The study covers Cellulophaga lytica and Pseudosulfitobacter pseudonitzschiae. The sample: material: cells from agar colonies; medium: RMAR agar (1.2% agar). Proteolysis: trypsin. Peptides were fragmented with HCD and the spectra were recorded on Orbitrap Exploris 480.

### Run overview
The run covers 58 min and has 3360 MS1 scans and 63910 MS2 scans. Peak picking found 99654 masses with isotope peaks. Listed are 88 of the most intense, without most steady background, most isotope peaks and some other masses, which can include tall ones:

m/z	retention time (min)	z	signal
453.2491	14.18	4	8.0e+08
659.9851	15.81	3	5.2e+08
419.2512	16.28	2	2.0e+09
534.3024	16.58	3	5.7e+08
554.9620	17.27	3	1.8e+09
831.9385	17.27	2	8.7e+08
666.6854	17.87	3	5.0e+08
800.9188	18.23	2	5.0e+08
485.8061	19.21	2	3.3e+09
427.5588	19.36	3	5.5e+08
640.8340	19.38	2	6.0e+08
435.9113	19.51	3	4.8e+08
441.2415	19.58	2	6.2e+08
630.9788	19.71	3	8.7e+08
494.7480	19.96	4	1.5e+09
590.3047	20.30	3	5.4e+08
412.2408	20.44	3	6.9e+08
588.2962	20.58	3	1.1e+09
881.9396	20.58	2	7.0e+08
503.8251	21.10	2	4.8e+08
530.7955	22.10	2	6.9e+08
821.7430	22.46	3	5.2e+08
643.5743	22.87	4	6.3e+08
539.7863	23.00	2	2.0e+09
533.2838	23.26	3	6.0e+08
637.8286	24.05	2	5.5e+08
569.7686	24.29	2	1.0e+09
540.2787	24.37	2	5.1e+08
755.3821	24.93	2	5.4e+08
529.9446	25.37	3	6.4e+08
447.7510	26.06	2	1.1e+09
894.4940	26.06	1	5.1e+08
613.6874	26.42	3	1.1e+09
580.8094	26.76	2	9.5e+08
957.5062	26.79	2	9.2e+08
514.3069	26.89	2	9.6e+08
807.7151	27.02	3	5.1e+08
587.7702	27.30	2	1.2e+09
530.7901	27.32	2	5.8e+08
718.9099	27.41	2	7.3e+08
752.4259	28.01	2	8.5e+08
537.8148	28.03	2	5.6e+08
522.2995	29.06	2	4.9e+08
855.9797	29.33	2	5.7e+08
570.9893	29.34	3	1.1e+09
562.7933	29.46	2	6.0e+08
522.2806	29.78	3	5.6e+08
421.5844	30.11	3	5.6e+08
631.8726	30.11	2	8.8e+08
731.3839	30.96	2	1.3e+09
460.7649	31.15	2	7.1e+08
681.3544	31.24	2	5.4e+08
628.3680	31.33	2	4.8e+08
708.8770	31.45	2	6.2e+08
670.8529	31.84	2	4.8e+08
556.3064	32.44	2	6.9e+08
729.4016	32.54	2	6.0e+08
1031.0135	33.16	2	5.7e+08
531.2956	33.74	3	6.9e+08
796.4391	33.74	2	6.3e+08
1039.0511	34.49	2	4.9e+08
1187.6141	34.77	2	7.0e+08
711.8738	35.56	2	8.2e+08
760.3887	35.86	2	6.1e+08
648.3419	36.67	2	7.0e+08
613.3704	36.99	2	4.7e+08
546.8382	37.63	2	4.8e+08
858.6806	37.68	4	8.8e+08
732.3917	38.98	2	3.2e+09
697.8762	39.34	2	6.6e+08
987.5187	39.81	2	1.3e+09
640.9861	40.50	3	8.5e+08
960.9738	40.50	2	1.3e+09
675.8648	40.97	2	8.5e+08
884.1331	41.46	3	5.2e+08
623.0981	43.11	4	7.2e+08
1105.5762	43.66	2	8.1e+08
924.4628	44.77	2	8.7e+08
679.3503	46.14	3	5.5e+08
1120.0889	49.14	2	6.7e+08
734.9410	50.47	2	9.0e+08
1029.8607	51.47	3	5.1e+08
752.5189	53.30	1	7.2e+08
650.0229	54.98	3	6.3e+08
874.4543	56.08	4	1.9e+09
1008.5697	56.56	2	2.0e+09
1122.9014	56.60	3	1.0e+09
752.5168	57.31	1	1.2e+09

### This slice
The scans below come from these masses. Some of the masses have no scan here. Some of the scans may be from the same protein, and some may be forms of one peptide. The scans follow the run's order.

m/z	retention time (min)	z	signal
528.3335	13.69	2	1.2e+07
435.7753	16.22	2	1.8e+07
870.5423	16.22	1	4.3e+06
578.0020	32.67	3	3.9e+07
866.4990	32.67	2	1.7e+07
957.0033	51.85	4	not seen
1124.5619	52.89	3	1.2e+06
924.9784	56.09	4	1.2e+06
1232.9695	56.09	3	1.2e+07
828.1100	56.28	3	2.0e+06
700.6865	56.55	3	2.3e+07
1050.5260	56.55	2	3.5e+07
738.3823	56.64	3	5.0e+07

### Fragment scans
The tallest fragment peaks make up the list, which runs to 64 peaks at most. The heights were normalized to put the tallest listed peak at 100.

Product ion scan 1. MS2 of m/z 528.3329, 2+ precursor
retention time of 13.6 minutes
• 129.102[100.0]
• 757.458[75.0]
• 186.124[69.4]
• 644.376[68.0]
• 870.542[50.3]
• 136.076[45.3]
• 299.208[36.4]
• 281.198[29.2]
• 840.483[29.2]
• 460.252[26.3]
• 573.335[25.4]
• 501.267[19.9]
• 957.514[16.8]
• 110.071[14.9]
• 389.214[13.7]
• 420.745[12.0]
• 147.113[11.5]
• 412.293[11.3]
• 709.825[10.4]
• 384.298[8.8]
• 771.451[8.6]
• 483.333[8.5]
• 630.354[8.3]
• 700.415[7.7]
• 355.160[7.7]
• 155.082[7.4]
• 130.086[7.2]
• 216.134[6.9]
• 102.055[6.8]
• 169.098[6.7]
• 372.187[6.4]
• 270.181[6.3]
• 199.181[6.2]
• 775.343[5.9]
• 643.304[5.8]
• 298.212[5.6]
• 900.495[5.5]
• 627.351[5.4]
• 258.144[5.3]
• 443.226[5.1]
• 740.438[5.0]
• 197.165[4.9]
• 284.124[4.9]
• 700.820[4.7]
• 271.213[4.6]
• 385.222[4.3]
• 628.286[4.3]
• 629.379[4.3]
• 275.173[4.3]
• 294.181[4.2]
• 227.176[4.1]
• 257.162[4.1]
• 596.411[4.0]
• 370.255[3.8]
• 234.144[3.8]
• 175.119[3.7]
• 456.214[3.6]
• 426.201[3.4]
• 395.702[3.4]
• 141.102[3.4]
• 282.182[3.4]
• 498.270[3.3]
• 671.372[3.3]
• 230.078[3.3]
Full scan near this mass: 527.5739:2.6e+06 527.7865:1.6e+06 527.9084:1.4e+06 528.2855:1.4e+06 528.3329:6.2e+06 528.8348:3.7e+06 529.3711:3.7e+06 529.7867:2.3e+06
Ranked matches:
* GKIIAIANQK (0.99)
From: Cobyrinic acid ac-diamide synthase (Celly_0247, F0RH44)
Assignments: 129.102 (y1-H2O+), 757.458 (y7+), 186.124 (b2+), 644.376 (y6+), 870.542 (y8+), 299.208 (b3+), 281.198 (b3-H2O+), 460.252 (y4+), 573.335 (y5+), 389.214 (y3+), 147.113 (y1+), 412.293 (b4+), 384.298 (a4+), 483.333 (b5+), 130.086 (y1-NH3+), 169.098 (b2-NH3+), 372.187 (y3-NH3+), 199.181 (II-CO internal), 298.212 (IIA internal), 627.351 (y6-NH3+), 258.144 (y2-NH3+), 443.226 (y4-NH3+), 740.438 (y7-NH3+), 271.213 (a3+), 275.173 (y2+), 227.176 (II internal), 257.162 (y2-H2O+), 596.411 (b6+), 282.182 (b3-NH3+)

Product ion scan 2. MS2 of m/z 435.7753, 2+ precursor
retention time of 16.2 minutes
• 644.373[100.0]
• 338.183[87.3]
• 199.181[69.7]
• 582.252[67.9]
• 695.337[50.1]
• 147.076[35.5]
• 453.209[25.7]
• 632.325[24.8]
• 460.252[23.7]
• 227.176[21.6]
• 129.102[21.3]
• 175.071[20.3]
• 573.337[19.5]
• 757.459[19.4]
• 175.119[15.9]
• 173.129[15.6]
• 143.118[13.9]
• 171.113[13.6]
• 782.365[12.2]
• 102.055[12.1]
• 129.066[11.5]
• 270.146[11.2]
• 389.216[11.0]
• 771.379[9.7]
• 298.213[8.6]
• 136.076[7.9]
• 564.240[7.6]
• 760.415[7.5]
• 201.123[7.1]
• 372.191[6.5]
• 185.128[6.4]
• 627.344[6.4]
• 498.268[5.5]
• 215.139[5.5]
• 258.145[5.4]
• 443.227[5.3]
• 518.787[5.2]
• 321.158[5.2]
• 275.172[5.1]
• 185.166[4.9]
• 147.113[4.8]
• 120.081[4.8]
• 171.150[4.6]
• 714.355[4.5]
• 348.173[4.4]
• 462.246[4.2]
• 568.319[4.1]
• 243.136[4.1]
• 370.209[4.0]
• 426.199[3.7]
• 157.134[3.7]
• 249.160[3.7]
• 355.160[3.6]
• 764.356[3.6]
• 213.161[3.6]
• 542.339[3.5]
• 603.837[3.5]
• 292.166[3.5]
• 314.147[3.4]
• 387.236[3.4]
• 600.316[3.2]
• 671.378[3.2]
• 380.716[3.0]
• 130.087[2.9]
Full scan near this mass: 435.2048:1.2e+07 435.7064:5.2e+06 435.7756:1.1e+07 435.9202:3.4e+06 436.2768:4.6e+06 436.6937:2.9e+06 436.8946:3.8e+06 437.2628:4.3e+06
Against scan 1, the neutral mass is about 185.12 Da lighter. The peaks in common include that scan's y1+, y2+, y3+, y4+, y5+, y6+ and y7+. Moved by the same mass: scan 1's b4+ to 227.176 (b2+ here), b5+ to 298.213 (b3+ here).
Ranked matches:
* IIAIANQK (0.99)
From: Cobyrinic acid ac-diamide synthase (Celly_0247, F0RH44)
Assignments: 644.373 (y6+), 199.181 (a2+), 460.252 (y4+), 227.176 (b2+), 129.102 (y1-H2O+), 573.337 (y5+), 757.459 (y7+), 389.216 (y3+), 298.213 (b3+), 372.191 (y3-NH3+), 627.344 (y6-NH3+), 258.145 (y2-NH3+), 443.227 (y4-NH3+), 275.172 (y2+), 147.113 (y1+), 370.209 (AIAN internal), 314.147 (ANQ internal), 130.087 (y1-NH3+)
Likely also present: SSLEDYR (2+, m/z 435.20): 175.071 (b2+), 175.119 (y1+), 338.183 (y2+), 453.209 (y3+), 582.252 (y4+), 695.337 (y5+), 782.365 (y6+)

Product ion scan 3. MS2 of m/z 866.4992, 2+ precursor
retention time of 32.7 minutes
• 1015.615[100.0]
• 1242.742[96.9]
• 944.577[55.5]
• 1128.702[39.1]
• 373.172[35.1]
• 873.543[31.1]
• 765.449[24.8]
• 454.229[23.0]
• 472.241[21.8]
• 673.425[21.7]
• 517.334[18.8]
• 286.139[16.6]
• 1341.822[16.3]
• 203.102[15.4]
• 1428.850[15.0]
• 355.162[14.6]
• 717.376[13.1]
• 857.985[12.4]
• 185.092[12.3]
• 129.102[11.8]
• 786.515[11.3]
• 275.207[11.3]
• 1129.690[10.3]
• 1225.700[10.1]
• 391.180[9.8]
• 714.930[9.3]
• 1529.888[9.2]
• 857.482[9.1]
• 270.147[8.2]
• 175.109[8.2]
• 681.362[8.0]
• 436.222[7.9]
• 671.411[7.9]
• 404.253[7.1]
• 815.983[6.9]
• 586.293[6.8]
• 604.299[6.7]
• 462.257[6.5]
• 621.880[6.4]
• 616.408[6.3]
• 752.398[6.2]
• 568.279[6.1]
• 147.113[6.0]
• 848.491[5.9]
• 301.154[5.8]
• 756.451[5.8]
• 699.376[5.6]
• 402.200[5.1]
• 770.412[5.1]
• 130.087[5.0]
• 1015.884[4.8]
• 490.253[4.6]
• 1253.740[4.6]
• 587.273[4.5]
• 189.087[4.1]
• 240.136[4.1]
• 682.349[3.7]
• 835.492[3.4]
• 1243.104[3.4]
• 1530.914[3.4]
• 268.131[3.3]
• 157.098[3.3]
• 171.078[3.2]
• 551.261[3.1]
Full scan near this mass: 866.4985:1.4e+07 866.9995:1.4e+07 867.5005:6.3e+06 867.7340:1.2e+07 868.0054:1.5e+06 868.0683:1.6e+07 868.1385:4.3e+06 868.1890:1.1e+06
Ranked matches:
* TTTSVNLAASLGVLEKK (0.99)
From: Cobyrinic acid ac-diamide synthase (Celly_0247, F0RH44)
Assignments: 1015.615 (y10+), 1242.742 (y12+), 944.577 (y9+), 1128.702 (y11+), 373.172 (b4-H2O+), 873.543 (y8+), 765.449 (y15++), 472.241 (b5-H2O+), 673.425 (y6+), 517.334 (y4+), 286.139 (b3-H2O+), 1341.822 (y13+), 203.102 (b2+), 1428.850 (y14+), 717.376 (b7+), 857.985 (precursor-NH3++), 185.092 (b2-H2O+), 129.102 (y1-H2O+), 786.515 (y7+), 275.207 (y2+), 1225.700 (y12-NH3+), 391.180 (b4+), 714.930 (y14++), 1529.888 (y15+), 857.482 (precursor-H2O++), 175.109 (a2+), 671.411 (y13++), 404.253 (y3+), 815.983 (y16++), 586.293 (b6-H2O+), 604.299 (b6+), 462.257 (a5+), 621.880 (y12++), 616.408 (y5+), 147.113 (y1+), 301.154 (SVN internal), 756.451 (y15-H2O++), 699.376 (b7-H2O+), 402.200 (TSVN internal), 770.412 (b8-H2O+), 130.087 (y1-NH3+), 490.253 (b5+), 587.273 (b6-NH3+), 189.087 (TS internal), 157.098 (GV internal), 171.078 (TS-H2O internal)

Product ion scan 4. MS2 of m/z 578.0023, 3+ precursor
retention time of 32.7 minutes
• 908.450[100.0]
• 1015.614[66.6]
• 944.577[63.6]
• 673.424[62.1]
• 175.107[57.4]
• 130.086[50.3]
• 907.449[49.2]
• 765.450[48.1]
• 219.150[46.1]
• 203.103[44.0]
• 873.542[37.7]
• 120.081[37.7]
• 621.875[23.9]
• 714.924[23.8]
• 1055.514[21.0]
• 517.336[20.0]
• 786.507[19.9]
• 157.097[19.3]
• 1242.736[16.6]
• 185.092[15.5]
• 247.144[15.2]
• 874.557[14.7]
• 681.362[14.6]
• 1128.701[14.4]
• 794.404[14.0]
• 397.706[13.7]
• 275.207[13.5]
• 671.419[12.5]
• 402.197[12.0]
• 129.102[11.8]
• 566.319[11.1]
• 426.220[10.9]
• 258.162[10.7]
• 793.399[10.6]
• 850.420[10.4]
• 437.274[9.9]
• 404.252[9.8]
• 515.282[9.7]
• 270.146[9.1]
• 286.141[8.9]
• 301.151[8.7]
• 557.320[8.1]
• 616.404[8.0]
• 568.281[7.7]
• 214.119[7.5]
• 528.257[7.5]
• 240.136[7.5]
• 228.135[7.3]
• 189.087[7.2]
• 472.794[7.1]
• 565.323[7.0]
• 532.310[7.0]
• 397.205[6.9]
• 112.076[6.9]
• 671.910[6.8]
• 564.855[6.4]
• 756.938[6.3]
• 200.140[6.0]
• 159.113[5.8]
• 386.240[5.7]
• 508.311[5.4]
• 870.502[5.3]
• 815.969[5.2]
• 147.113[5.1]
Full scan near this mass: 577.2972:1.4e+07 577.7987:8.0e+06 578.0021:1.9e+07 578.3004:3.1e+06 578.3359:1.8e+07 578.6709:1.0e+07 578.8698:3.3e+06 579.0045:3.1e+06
The same neutral mass as scan 3, in a different charge state and at about the same time. Recurring here: scan 3's y9+, y10+, y11+, y12+, y12++, y14++, y15++ and y16++.
Ranked matches:
* TTTSVNLAASLGVLEKK (0.99)
From: Cobyrinic acid ac-diamide synthase (Celly_0247, F0RH44)
Assignments: 1015.614 (y10+), 944.577 (y9+), 673.424 (y6+), 175.107 (a2+), 130.086 (y1-NH3+), 765.450 (y15++), 203.103 (b2+), 873.542 (y8+), 621.875 (y12++), 714.924 (y14++), 517.336 (y4+), 786.507 (y7+), 157.097 (GV internal), 1242.736 (y12+), 185.092 (b2-H2O+), 1128.701 (y11+), 275.207 (y2+), 402.197 (TSVN internal), 129.102 (y1-H2O+), 437.274 (y8++), 404.252 (y3+), 286.141 (b3-H2O+), 301.151 (SVN internal), 616.404 (y5+), 214.119 (VN internal), 228.135 (NL internal), 189.087 (TS internal), 472.794 (y9++), 564.855 (y11++), 756.938 (y15-NH3++), 200.140 (NL-CO internal), 386.240 (y3-H2O+), 508.311 (y10++), 815.969 (y16++), 147.113 (y1+)

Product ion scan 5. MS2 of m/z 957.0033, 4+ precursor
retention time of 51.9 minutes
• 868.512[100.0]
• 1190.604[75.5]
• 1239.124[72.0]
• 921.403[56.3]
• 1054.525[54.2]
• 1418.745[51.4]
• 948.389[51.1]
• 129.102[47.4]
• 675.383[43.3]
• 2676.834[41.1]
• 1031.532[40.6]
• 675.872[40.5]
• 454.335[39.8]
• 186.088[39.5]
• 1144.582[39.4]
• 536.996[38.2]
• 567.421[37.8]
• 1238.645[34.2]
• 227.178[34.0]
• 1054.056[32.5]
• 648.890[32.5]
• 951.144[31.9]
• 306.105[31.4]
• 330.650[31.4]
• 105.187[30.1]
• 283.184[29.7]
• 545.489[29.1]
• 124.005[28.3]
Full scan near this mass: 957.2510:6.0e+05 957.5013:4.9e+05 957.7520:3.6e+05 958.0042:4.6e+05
Ranked matches:
* KVLLIDADPQANATSGLGIDVESVEVGTYELLEHTK (0.60)
From: Cobyrinic acid ac-diamide synthase (Celly_0247, F0RH44), if the peptide is right
Assignments: 868.512 (b8+), 1190.604 (y10+), 129.102 (y1-H2O+), 675.383 (b13++), 454.335 (b4+), 1144.582 (y21++), 567.421 (b5+)

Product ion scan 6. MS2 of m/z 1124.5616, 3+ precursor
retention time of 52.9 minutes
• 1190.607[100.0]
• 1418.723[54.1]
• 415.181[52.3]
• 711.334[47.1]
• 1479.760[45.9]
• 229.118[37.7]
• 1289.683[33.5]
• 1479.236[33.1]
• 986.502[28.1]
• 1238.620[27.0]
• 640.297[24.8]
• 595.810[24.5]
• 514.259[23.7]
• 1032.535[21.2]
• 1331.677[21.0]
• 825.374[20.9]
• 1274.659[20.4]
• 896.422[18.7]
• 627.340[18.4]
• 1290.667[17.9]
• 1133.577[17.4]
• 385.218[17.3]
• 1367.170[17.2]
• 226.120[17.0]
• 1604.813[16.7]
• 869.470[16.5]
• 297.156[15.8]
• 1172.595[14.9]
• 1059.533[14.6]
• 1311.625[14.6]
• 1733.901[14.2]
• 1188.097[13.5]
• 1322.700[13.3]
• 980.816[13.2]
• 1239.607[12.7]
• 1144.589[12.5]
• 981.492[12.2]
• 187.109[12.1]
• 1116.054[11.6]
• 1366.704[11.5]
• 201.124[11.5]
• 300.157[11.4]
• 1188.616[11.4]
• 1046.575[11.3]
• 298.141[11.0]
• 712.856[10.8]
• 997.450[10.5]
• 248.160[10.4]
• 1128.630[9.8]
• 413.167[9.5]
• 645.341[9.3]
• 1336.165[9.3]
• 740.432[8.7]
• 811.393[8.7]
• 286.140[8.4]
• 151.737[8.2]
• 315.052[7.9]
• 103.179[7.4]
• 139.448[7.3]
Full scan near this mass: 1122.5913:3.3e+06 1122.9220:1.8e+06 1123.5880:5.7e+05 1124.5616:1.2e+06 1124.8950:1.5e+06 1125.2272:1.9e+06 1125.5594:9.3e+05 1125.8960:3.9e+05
Ranked matches:
* IDADPQANATSGLGIDVESVEVGTYELLEHTK (0.99)
From: Cobyrinic acid ac-diamide synthase (Celly_0247, F0RH44)
Assignments: 1190.607 (y10+), 1418.723 (y12+), 415.181 (b4+), 711.334 (b7+), 229.118 (b2+), 1289.683 (y11+), 1479.236 (y28++), 1238.620 (y23++), 640.297 (b6+), 595.810 (y10++), 514.259 (y4+), 1032.535 (y8+), 825.374 (b8+), 896.422 (b9+), 627.340 (y5+), 1133.577 (y9+), 385.218 (y3+), 226.120 (PQ internal), 1604.813 (y14+), 869.470 (y7+), 297.156 (PQA internal), 1172.595 (y10-H2O+), 1059.533 (y19++), 1311.625 (b14+), 1188.097 (y22++), 1144.589 (y21++), 187.109 (SV internal), 1116.054 (y20++), 1366.704 (y26++), 201.124 (a2+), 300.157 (b3+), 997.450 (b10+), 248.160 (y2+), 645.341 (y11++), 740.432 (y6+), 286.140 (GID internal)

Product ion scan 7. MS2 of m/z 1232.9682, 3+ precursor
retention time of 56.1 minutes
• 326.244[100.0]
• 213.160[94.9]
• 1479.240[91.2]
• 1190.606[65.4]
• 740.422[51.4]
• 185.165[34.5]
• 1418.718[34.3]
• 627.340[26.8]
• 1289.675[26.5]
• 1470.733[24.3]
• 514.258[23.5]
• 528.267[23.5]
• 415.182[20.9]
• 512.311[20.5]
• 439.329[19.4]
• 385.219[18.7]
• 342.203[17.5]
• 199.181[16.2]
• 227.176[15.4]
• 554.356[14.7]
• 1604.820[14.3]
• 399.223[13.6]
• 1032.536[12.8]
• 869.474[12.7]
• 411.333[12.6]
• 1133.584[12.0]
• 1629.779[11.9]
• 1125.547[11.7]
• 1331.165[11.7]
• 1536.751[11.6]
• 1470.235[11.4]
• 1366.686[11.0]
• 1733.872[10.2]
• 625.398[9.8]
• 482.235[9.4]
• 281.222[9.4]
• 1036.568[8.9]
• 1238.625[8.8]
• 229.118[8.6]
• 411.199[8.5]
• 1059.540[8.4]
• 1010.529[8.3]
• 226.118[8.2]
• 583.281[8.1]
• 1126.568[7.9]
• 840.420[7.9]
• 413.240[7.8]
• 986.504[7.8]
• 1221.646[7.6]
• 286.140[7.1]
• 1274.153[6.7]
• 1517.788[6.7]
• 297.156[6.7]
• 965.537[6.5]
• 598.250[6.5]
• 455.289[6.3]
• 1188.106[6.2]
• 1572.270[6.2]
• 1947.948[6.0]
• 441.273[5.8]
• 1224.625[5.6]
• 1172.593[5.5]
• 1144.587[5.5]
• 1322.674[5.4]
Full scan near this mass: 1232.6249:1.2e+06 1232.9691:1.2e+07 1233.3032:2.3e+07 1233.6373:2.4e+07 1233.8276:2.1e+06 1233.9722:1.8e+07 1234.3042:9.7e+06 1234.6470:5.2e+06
Compared with scan 6, this peptide measures about 325.22 Da heavier. The peaks in common include scan 6's y12+, y14+, y19++, y21++, y22++, y23++, y26++ and y28++. Moved by the same mass: scan 6's b6+ to 965.537 (b9+ here), b7+ to 1036.568 (b10+ here), b9+ to 1221.646 (b12+ here).
Ranked matches:
* VLLIDADPQANATSGLGIDVESVEVGTYELLEHTK (0.99)
From: Cobyrinic acid ac-diamide synthase (Celly_0247, F0RH44)
Assignments: 326.244 (b3+), 213.160 (b2+), 1479.240 (y28++), 1190.606 (y10+), 740.422 (b7+), 185.165 (a2+), 1418.718 (y12+), 627.340 (y5+), 1289.675 (y11+), 1470.733 (y28-NH3++), 514.258 (y4+), 415.182 (IDAD internal), 439.329 (b4+), 385.219 (y3+), 342.203 (LID internal), 199.181 (LL-CO internal), 227.176 (LL internal), 554.356 (b5+), 1604.820 (y14+), 399.223 (LGID internal), 1032.536 (y8+), 869.474 (y7+), 411.333 (a4+), 1133.584 (y9+), 1629.779 (y31++), 1331.165 (y25++), 1536.751 (y29++), 1470.235 (y28-H2O++), 1366.686 (y26++), 1733.872 (y15+), 625.398 (b6+), 482.235 (PQANA internal), 1036.568 (b10+), 1238.625 (y23++), 229.118 (ID internal), 411.199 (PQAN internal), 1059.540 (y19++), 226.118 (PQ internal), 583.281 (PQANAT internal), 413.240 (LIDA internal), 1221.646 (b12+), 286.140 (GID internal), 1274.153 (y24++), 1517.788 (y13+), 297.156 (PQA internal), 965.537 (b9+), 455.289 (LLID internal), 1188.106 (y22++), 1572.270 (y30++), 1947.948 (y17+), 1172.593 (y10-H2O+), 1144.587 (y21++)

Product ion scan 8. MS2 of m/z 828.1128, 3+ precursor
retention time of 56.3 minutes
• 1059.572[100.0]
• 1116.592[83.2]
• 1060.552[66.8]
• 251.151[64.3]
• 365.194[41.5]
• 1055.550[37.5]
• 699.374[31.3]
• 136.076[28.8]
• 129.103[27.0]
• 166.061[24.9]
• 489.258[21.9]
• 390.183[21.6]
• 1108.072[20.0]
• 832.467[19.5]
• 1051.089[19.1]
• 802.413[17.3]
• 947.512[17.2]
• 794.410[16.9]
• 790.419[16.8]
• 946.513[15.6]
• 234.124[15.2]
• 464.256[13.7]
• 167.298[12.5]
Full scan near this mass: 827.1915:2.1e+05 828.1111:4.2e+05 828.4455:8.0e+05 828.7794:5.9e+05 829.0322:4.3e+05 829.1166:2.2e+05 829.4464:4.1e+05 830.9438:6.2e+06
Ranked matches:
* IHNPELDIEGLLLTMFDSRLR (0.60)
From: Cobyrinic acid ac-diamide synthase (Celly_0247, F0RH44), if the peptide is right
Assignments: 1059.572 (y18++), 1116.592 (y19++), 251.151 (b2+), 365.194 (b3+), 1108.072 (y19-NH3++), 832.467 (y14++), 790.419 (y20+++)

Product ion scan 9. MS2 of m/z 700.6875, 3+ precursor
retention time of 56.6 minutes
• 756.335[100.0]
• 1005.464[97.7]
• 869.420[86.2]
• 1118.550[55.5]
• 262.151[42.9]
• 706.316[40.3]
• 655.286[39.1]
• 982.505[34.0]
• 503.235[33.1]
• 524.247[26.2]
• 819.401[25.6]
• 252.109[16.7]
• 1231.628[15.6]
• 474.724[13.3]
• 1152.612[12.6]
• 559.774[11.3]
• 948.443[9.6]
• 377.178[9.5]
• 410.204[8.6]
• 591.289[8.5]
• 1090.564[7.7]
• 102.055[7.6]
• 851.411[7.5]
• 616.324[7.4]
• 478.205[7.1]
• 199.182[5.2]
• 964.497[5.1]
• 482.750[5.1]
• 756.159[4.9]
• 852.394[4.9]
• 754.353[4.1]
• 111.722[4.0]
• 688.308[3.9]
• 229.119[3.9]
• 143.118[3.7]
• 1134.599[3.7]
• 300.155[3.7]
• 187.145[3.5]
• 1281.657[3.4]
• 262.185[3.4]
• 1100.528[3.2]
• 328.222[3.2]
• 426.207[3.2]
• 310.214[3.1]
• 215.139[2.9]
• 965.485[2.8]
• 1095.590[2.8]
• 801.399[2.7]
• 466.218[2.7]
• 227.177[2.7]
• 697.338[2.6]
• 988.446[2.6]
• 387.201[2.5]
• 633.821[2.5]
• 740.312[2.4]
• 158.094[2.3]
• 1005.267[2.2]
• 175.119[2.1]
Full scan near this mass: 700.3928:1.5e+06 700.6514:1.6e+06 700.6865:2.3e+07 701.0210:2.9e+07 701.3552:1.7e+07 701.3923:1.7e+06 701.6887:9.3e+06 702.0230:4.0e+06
Ranked matches:
* HNPELDIEGLLLTMFDSR (0.99)
From: Cobyrinic acid ac-diamide synthase (Celly_0247, F0RH44)
Assignments: 756.335 (y6+), 1005.464 (b9+), 869.420 (y7+), 1118.550 (b10+), 262.151 (y2+), 706.316 (b6+), 655.286 (y5+), 982.505 (y8+), 503.235 (b9++), 524.247 (y4+), 819.401 (b7+), 252.109 (b2+), 1231.628 (b11+), 474.724 (b8++), 1152.612 (y10+), 559.774 (b10++), 948.443 (b8+), 377.178 (y3+), 410.204 (b7++), 591.289 (b5+), 102.055 (immonium E), 851.411 (y7-H2O+), 616.324 (b11++), 478.205 (b4+), 199.182 (LL-CO internal), 964.497 (y8-H2O+), 482.750 (y8-H2O++), 852.394 (y7-NH3+), 688.308 (b6-H2O+), 229.119 (LD internal), 1134.599 (y10-H2O+), 300.155 (IEG internal), 187.145 (LT-CO internal), 1281.657 (y11+), 328.222 (LLT internal), 426.207 (y7-H2O++), 310.214 (LLT-H2O internal), 215.139 (LT internal), 965.485 (y8-NH3+), 1095.590 (y9+), 227.177 (LL internal), 697.338 (PELDIE internal), 988.446 (b9-NH3+), 158.094 (y1-NH3+), 175.119 (y1+)

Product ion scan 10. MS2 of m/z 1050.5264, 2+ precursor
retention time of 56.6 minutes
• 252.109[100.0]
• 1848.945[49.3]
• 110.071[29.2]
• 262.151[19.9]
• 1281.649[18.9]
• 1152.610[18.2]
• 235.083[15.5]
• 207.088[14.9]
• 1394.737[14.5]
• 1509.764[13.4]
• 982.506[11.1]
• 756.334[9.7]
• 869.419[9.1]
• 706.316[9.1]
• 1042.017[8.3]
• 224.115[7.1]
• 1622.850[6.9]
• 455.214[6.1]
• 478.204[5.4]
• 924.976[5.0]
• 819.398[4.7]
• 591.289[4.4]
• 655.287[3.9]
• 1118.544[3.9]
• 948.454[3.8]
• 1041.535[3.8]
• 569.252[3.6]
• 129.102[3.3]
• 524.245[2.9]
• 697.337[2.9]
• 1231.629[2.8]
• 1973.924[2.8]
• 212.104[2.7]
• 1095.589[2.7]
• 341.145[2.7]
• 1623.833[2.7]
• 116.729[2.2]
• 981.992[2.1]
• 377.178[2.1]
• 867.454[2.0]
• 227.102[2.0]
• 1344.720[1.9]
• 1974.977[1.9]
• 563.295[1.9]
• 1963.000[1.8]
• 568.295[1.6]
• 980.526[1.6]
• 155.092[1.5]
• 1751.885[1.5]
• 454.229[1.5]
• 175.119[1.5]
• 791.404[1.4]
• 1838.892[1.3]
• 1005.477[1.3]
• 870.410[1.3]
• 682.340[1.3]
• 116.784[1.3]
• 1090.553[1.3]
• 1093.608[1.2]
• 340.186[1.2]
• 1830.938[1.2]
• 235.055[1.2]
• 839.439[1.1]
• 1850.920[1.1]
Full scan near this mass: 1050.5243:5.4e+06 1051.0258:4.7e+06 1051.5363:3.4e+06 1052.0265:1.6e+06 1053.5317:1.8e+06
Same neutral mass as scan 9, in a different charge state and at about the same time. The peaks in common include scan 9's y4+, y5+, y6+, y7+, y8+, y9+, y10+ and y11+.
Ranked matches:
* HNPELDIEGLLLTMFDSR (0.99)
From: Cobyrinic acid ac-diamide synthase (Celly_0247, F0RH44)
Assignments: 252.109 (b2+), 1848.945 (y16+), 110.071 (immonium H), 262.151 (y2+), 1281.649 (y11+), 1152.610 (y10+), 235.083 (b2-NH3+), 1394.737 (y12+), 1509.764 (y13+), 982.506 (y8+), 756.334 (y6+), 869.419 (y7+), 706.316 (b6+), 1042.017 (precursor-NH3++), 224.115 (a2+), 1622.850 (y14+), 455.214 (PELD internal), 478.204 (b4+), 924.976 (y16++), 819.398 (b7+), 591.289 (b5+), 655.287 (y5+), 1118.544 (b10+), 948.454 (b8+), 524.245 (y4+), 697.337 (PELDIE internal), 1231.629 (b11+), 212.104 (NP internal), 1095.589 (y9+), 341.145 (NPE internal), 981.992 (y17++), 377.178 (y3+), 227.102 (PE internal), 1344.720 (b12+), 563.295 (a5+), 1963.000 (y17+), 568.295 (y10-NH3++), 1751.885 (y15+), 454.229 (NPEL internal), 175.119 (y1+), 791.404 (a7+), 1838.892 (b16+), 1090.553 (a10+), 340.186 (PEL internal), 1830.938 (y16-H2O+)

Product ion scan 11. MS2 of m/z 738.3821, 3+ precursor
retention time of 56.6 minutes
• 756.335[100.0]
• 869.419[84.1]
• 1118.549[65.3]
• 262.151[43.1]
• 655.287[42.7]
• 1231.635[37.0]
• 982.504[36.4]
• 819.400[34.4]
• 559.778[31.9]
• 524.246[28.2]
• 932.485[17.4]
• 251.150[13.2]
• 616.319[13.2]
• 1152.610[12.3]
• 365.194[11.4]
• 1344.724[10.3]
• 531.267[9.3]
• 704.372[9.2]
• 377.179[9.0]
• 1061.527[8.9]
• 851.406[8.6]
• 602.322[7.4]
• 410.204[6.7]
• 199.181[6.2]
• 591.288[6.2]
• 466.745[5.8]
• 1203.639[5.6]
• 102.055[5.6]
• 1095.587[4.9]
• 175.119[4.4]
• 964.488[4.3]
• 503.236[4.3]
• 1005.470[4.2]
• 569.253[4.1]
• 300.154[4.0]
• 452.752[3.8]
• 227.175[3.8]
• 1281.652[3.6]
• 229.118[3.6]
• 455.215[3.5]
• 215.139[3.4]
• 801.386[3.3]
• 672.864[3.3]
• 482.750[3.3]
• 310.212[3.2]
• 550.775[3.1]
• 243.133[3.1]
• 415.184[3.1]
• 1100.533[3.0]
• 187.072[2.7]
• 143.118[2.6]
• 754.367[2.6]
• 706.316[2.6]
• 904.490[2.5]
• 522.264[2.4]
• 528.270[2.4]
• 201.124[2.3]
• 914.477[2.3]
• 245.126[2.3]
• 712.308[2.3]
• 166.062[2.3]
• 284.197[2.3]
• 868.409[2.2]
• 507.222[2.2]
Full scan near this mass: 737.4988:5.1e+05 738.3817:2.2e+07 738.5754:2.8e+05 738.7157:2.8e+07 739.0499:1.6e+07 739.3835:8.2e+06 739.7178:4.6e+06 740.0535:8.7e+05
Relative to scan 9, the neutral mass is about 113.08 Da heavier. The peaks in common include scan 9's y4+, y5+, y6+, y7+, y8+, y9+, y10+ and y11+. Moved by the same mass: that scan's b2+ to 365.194 (b3+ here), b4+ to 591.288 (b5+ here), b5+ to 704.372 (b6+ here), b6+ to 819.400 (b7+ here), b7+ to 932.485 (b8+ here).
Ranked matches:
* IHNPELDIEGLLLTMFDSR (0.99)
From: Cobyrinic acid ac-diamide synthase (Celly_0247, F0RH44)
Assignments: 756.335 (y6+), 869.419 (y7+), 1118.549 (b10+), 262.151 (y2+), 655.287 (y5+), 1231.635 (b11+), 982.504 (y8+), 819.400 (b7+), 559.778 (b10++), 524.246 (y4+), 932.485 (b8+), 251.150 (b2+), 616.319 (b11++), 1152.610 (y10+), 365.194 (b3+), 1344.724 (b12+), 531.267 (b9++), 704.372 (b6+), 377.179 (y3+), 1061.527 (b9+), 851.406 (y7-H2O+), 410.204 (b7++), 199.181 (LL-CO internal), 591.288 (b5+), 466.745 (b8++), 1203.639 (a11+), 102.055 (immonium E), 1095.587 (y9+), 175.119 (y1+), 964.488 (y8-H2O+), 300.154 (IEG internal), 227.175 (LL internal), 1281.652 (y11+), 229.118 (LD internal), 455.215 (PELD internal), 215.139 (LT internal), 801.386 (b7-H2O+), 672.864 (b12++), 482.750 (y8-H2O++), 550.775 (b10-H2O++), 243.133 (EL internal), 415.184 (DIEG internal), 1100.533 (b10-H2O+), 187.072 (EG internal), 904.490 (a8+), 522.264 (b9-H2O++), 201.124 (LD-CO internal), 914.477 (b8-H2O+), 245.126 (y2-NH3+), 284.197 (GLL internal), 507.222 (y4-NH3+)

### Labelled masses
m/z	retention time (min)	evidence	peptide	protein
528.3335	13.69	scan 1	GKIIAIANQK	Cobyrinic acid ac-diamide synthase (F0RH44)
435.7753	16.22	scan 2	IIAIANQK	Cobyrinic acid ac-diamide synthase (F0RH44)
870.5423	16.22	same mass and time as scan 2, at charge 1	IIAIANQK	Cobyrinic acid ac-diamide synthase (F0RH44)
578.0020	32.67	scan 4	TTTSVNLAASLGVLEKK	Cobyrinic acid ac-diamide synthase (F0RH44)
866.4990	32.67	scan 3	TTTSVNLAASLGVLEKK	Cobyrinic acid ac-diamide synthase (F0RH44)
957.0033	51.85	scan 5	KVLLIDADPQANATSGLGIDVESVEVGTYELLEHTK (uncertain)	Cobyrinic acid ac-diamide synthase (F0RH44), if the peptide is right
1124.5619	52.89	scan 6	IDADPQANATSGLGIDVESVEVGTYELLEHTK	Cobyrinic acid ac-diamide synthase (F0RH44)
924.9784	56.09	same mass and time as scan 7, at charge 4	VLLIDADPQANATSGLGIDVESVEVGTYELLEHTK	Cobyrinic acid ac-diamide synthase (F0RH44)
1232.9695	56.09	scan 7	VLLIDADPQANATSGLGIDVESVEVGTYELLEHTK	Cobyrinic acid ac-diamide synthase (F0RH44)
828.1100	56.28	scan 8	IHNPELDIEGLLLTMFDSRLR (uncertain)	Cobyrinic acid ac-diamide synthase (F0RH44), if the peptide is right
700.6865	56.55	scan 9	HNPELDIEGLLLTMFDSR	Cobyrinic acid ac-diamide synthase (F0RH44)
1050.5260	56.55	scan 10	HNPELDIEGLLLTMFDSR	Cobyrinic acid ac-diamide synthase (F0RH44)
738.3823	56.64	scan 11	IHNPELDIEGLLLTMFDSR	Cobyrinic acid ac-diamide synthase (F0RH44)

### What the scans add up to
- Scans 1, 2, 3, 4, 6, 7, 9, 10 and 11: 7 peptides of Cobyrinic acid ac-diamide synthase (Celly_0247, F0RH44). These scans cover residues 2-11, 17-68 and 171-189 of its 257 residues. Scans 5 and 8 may belong here too.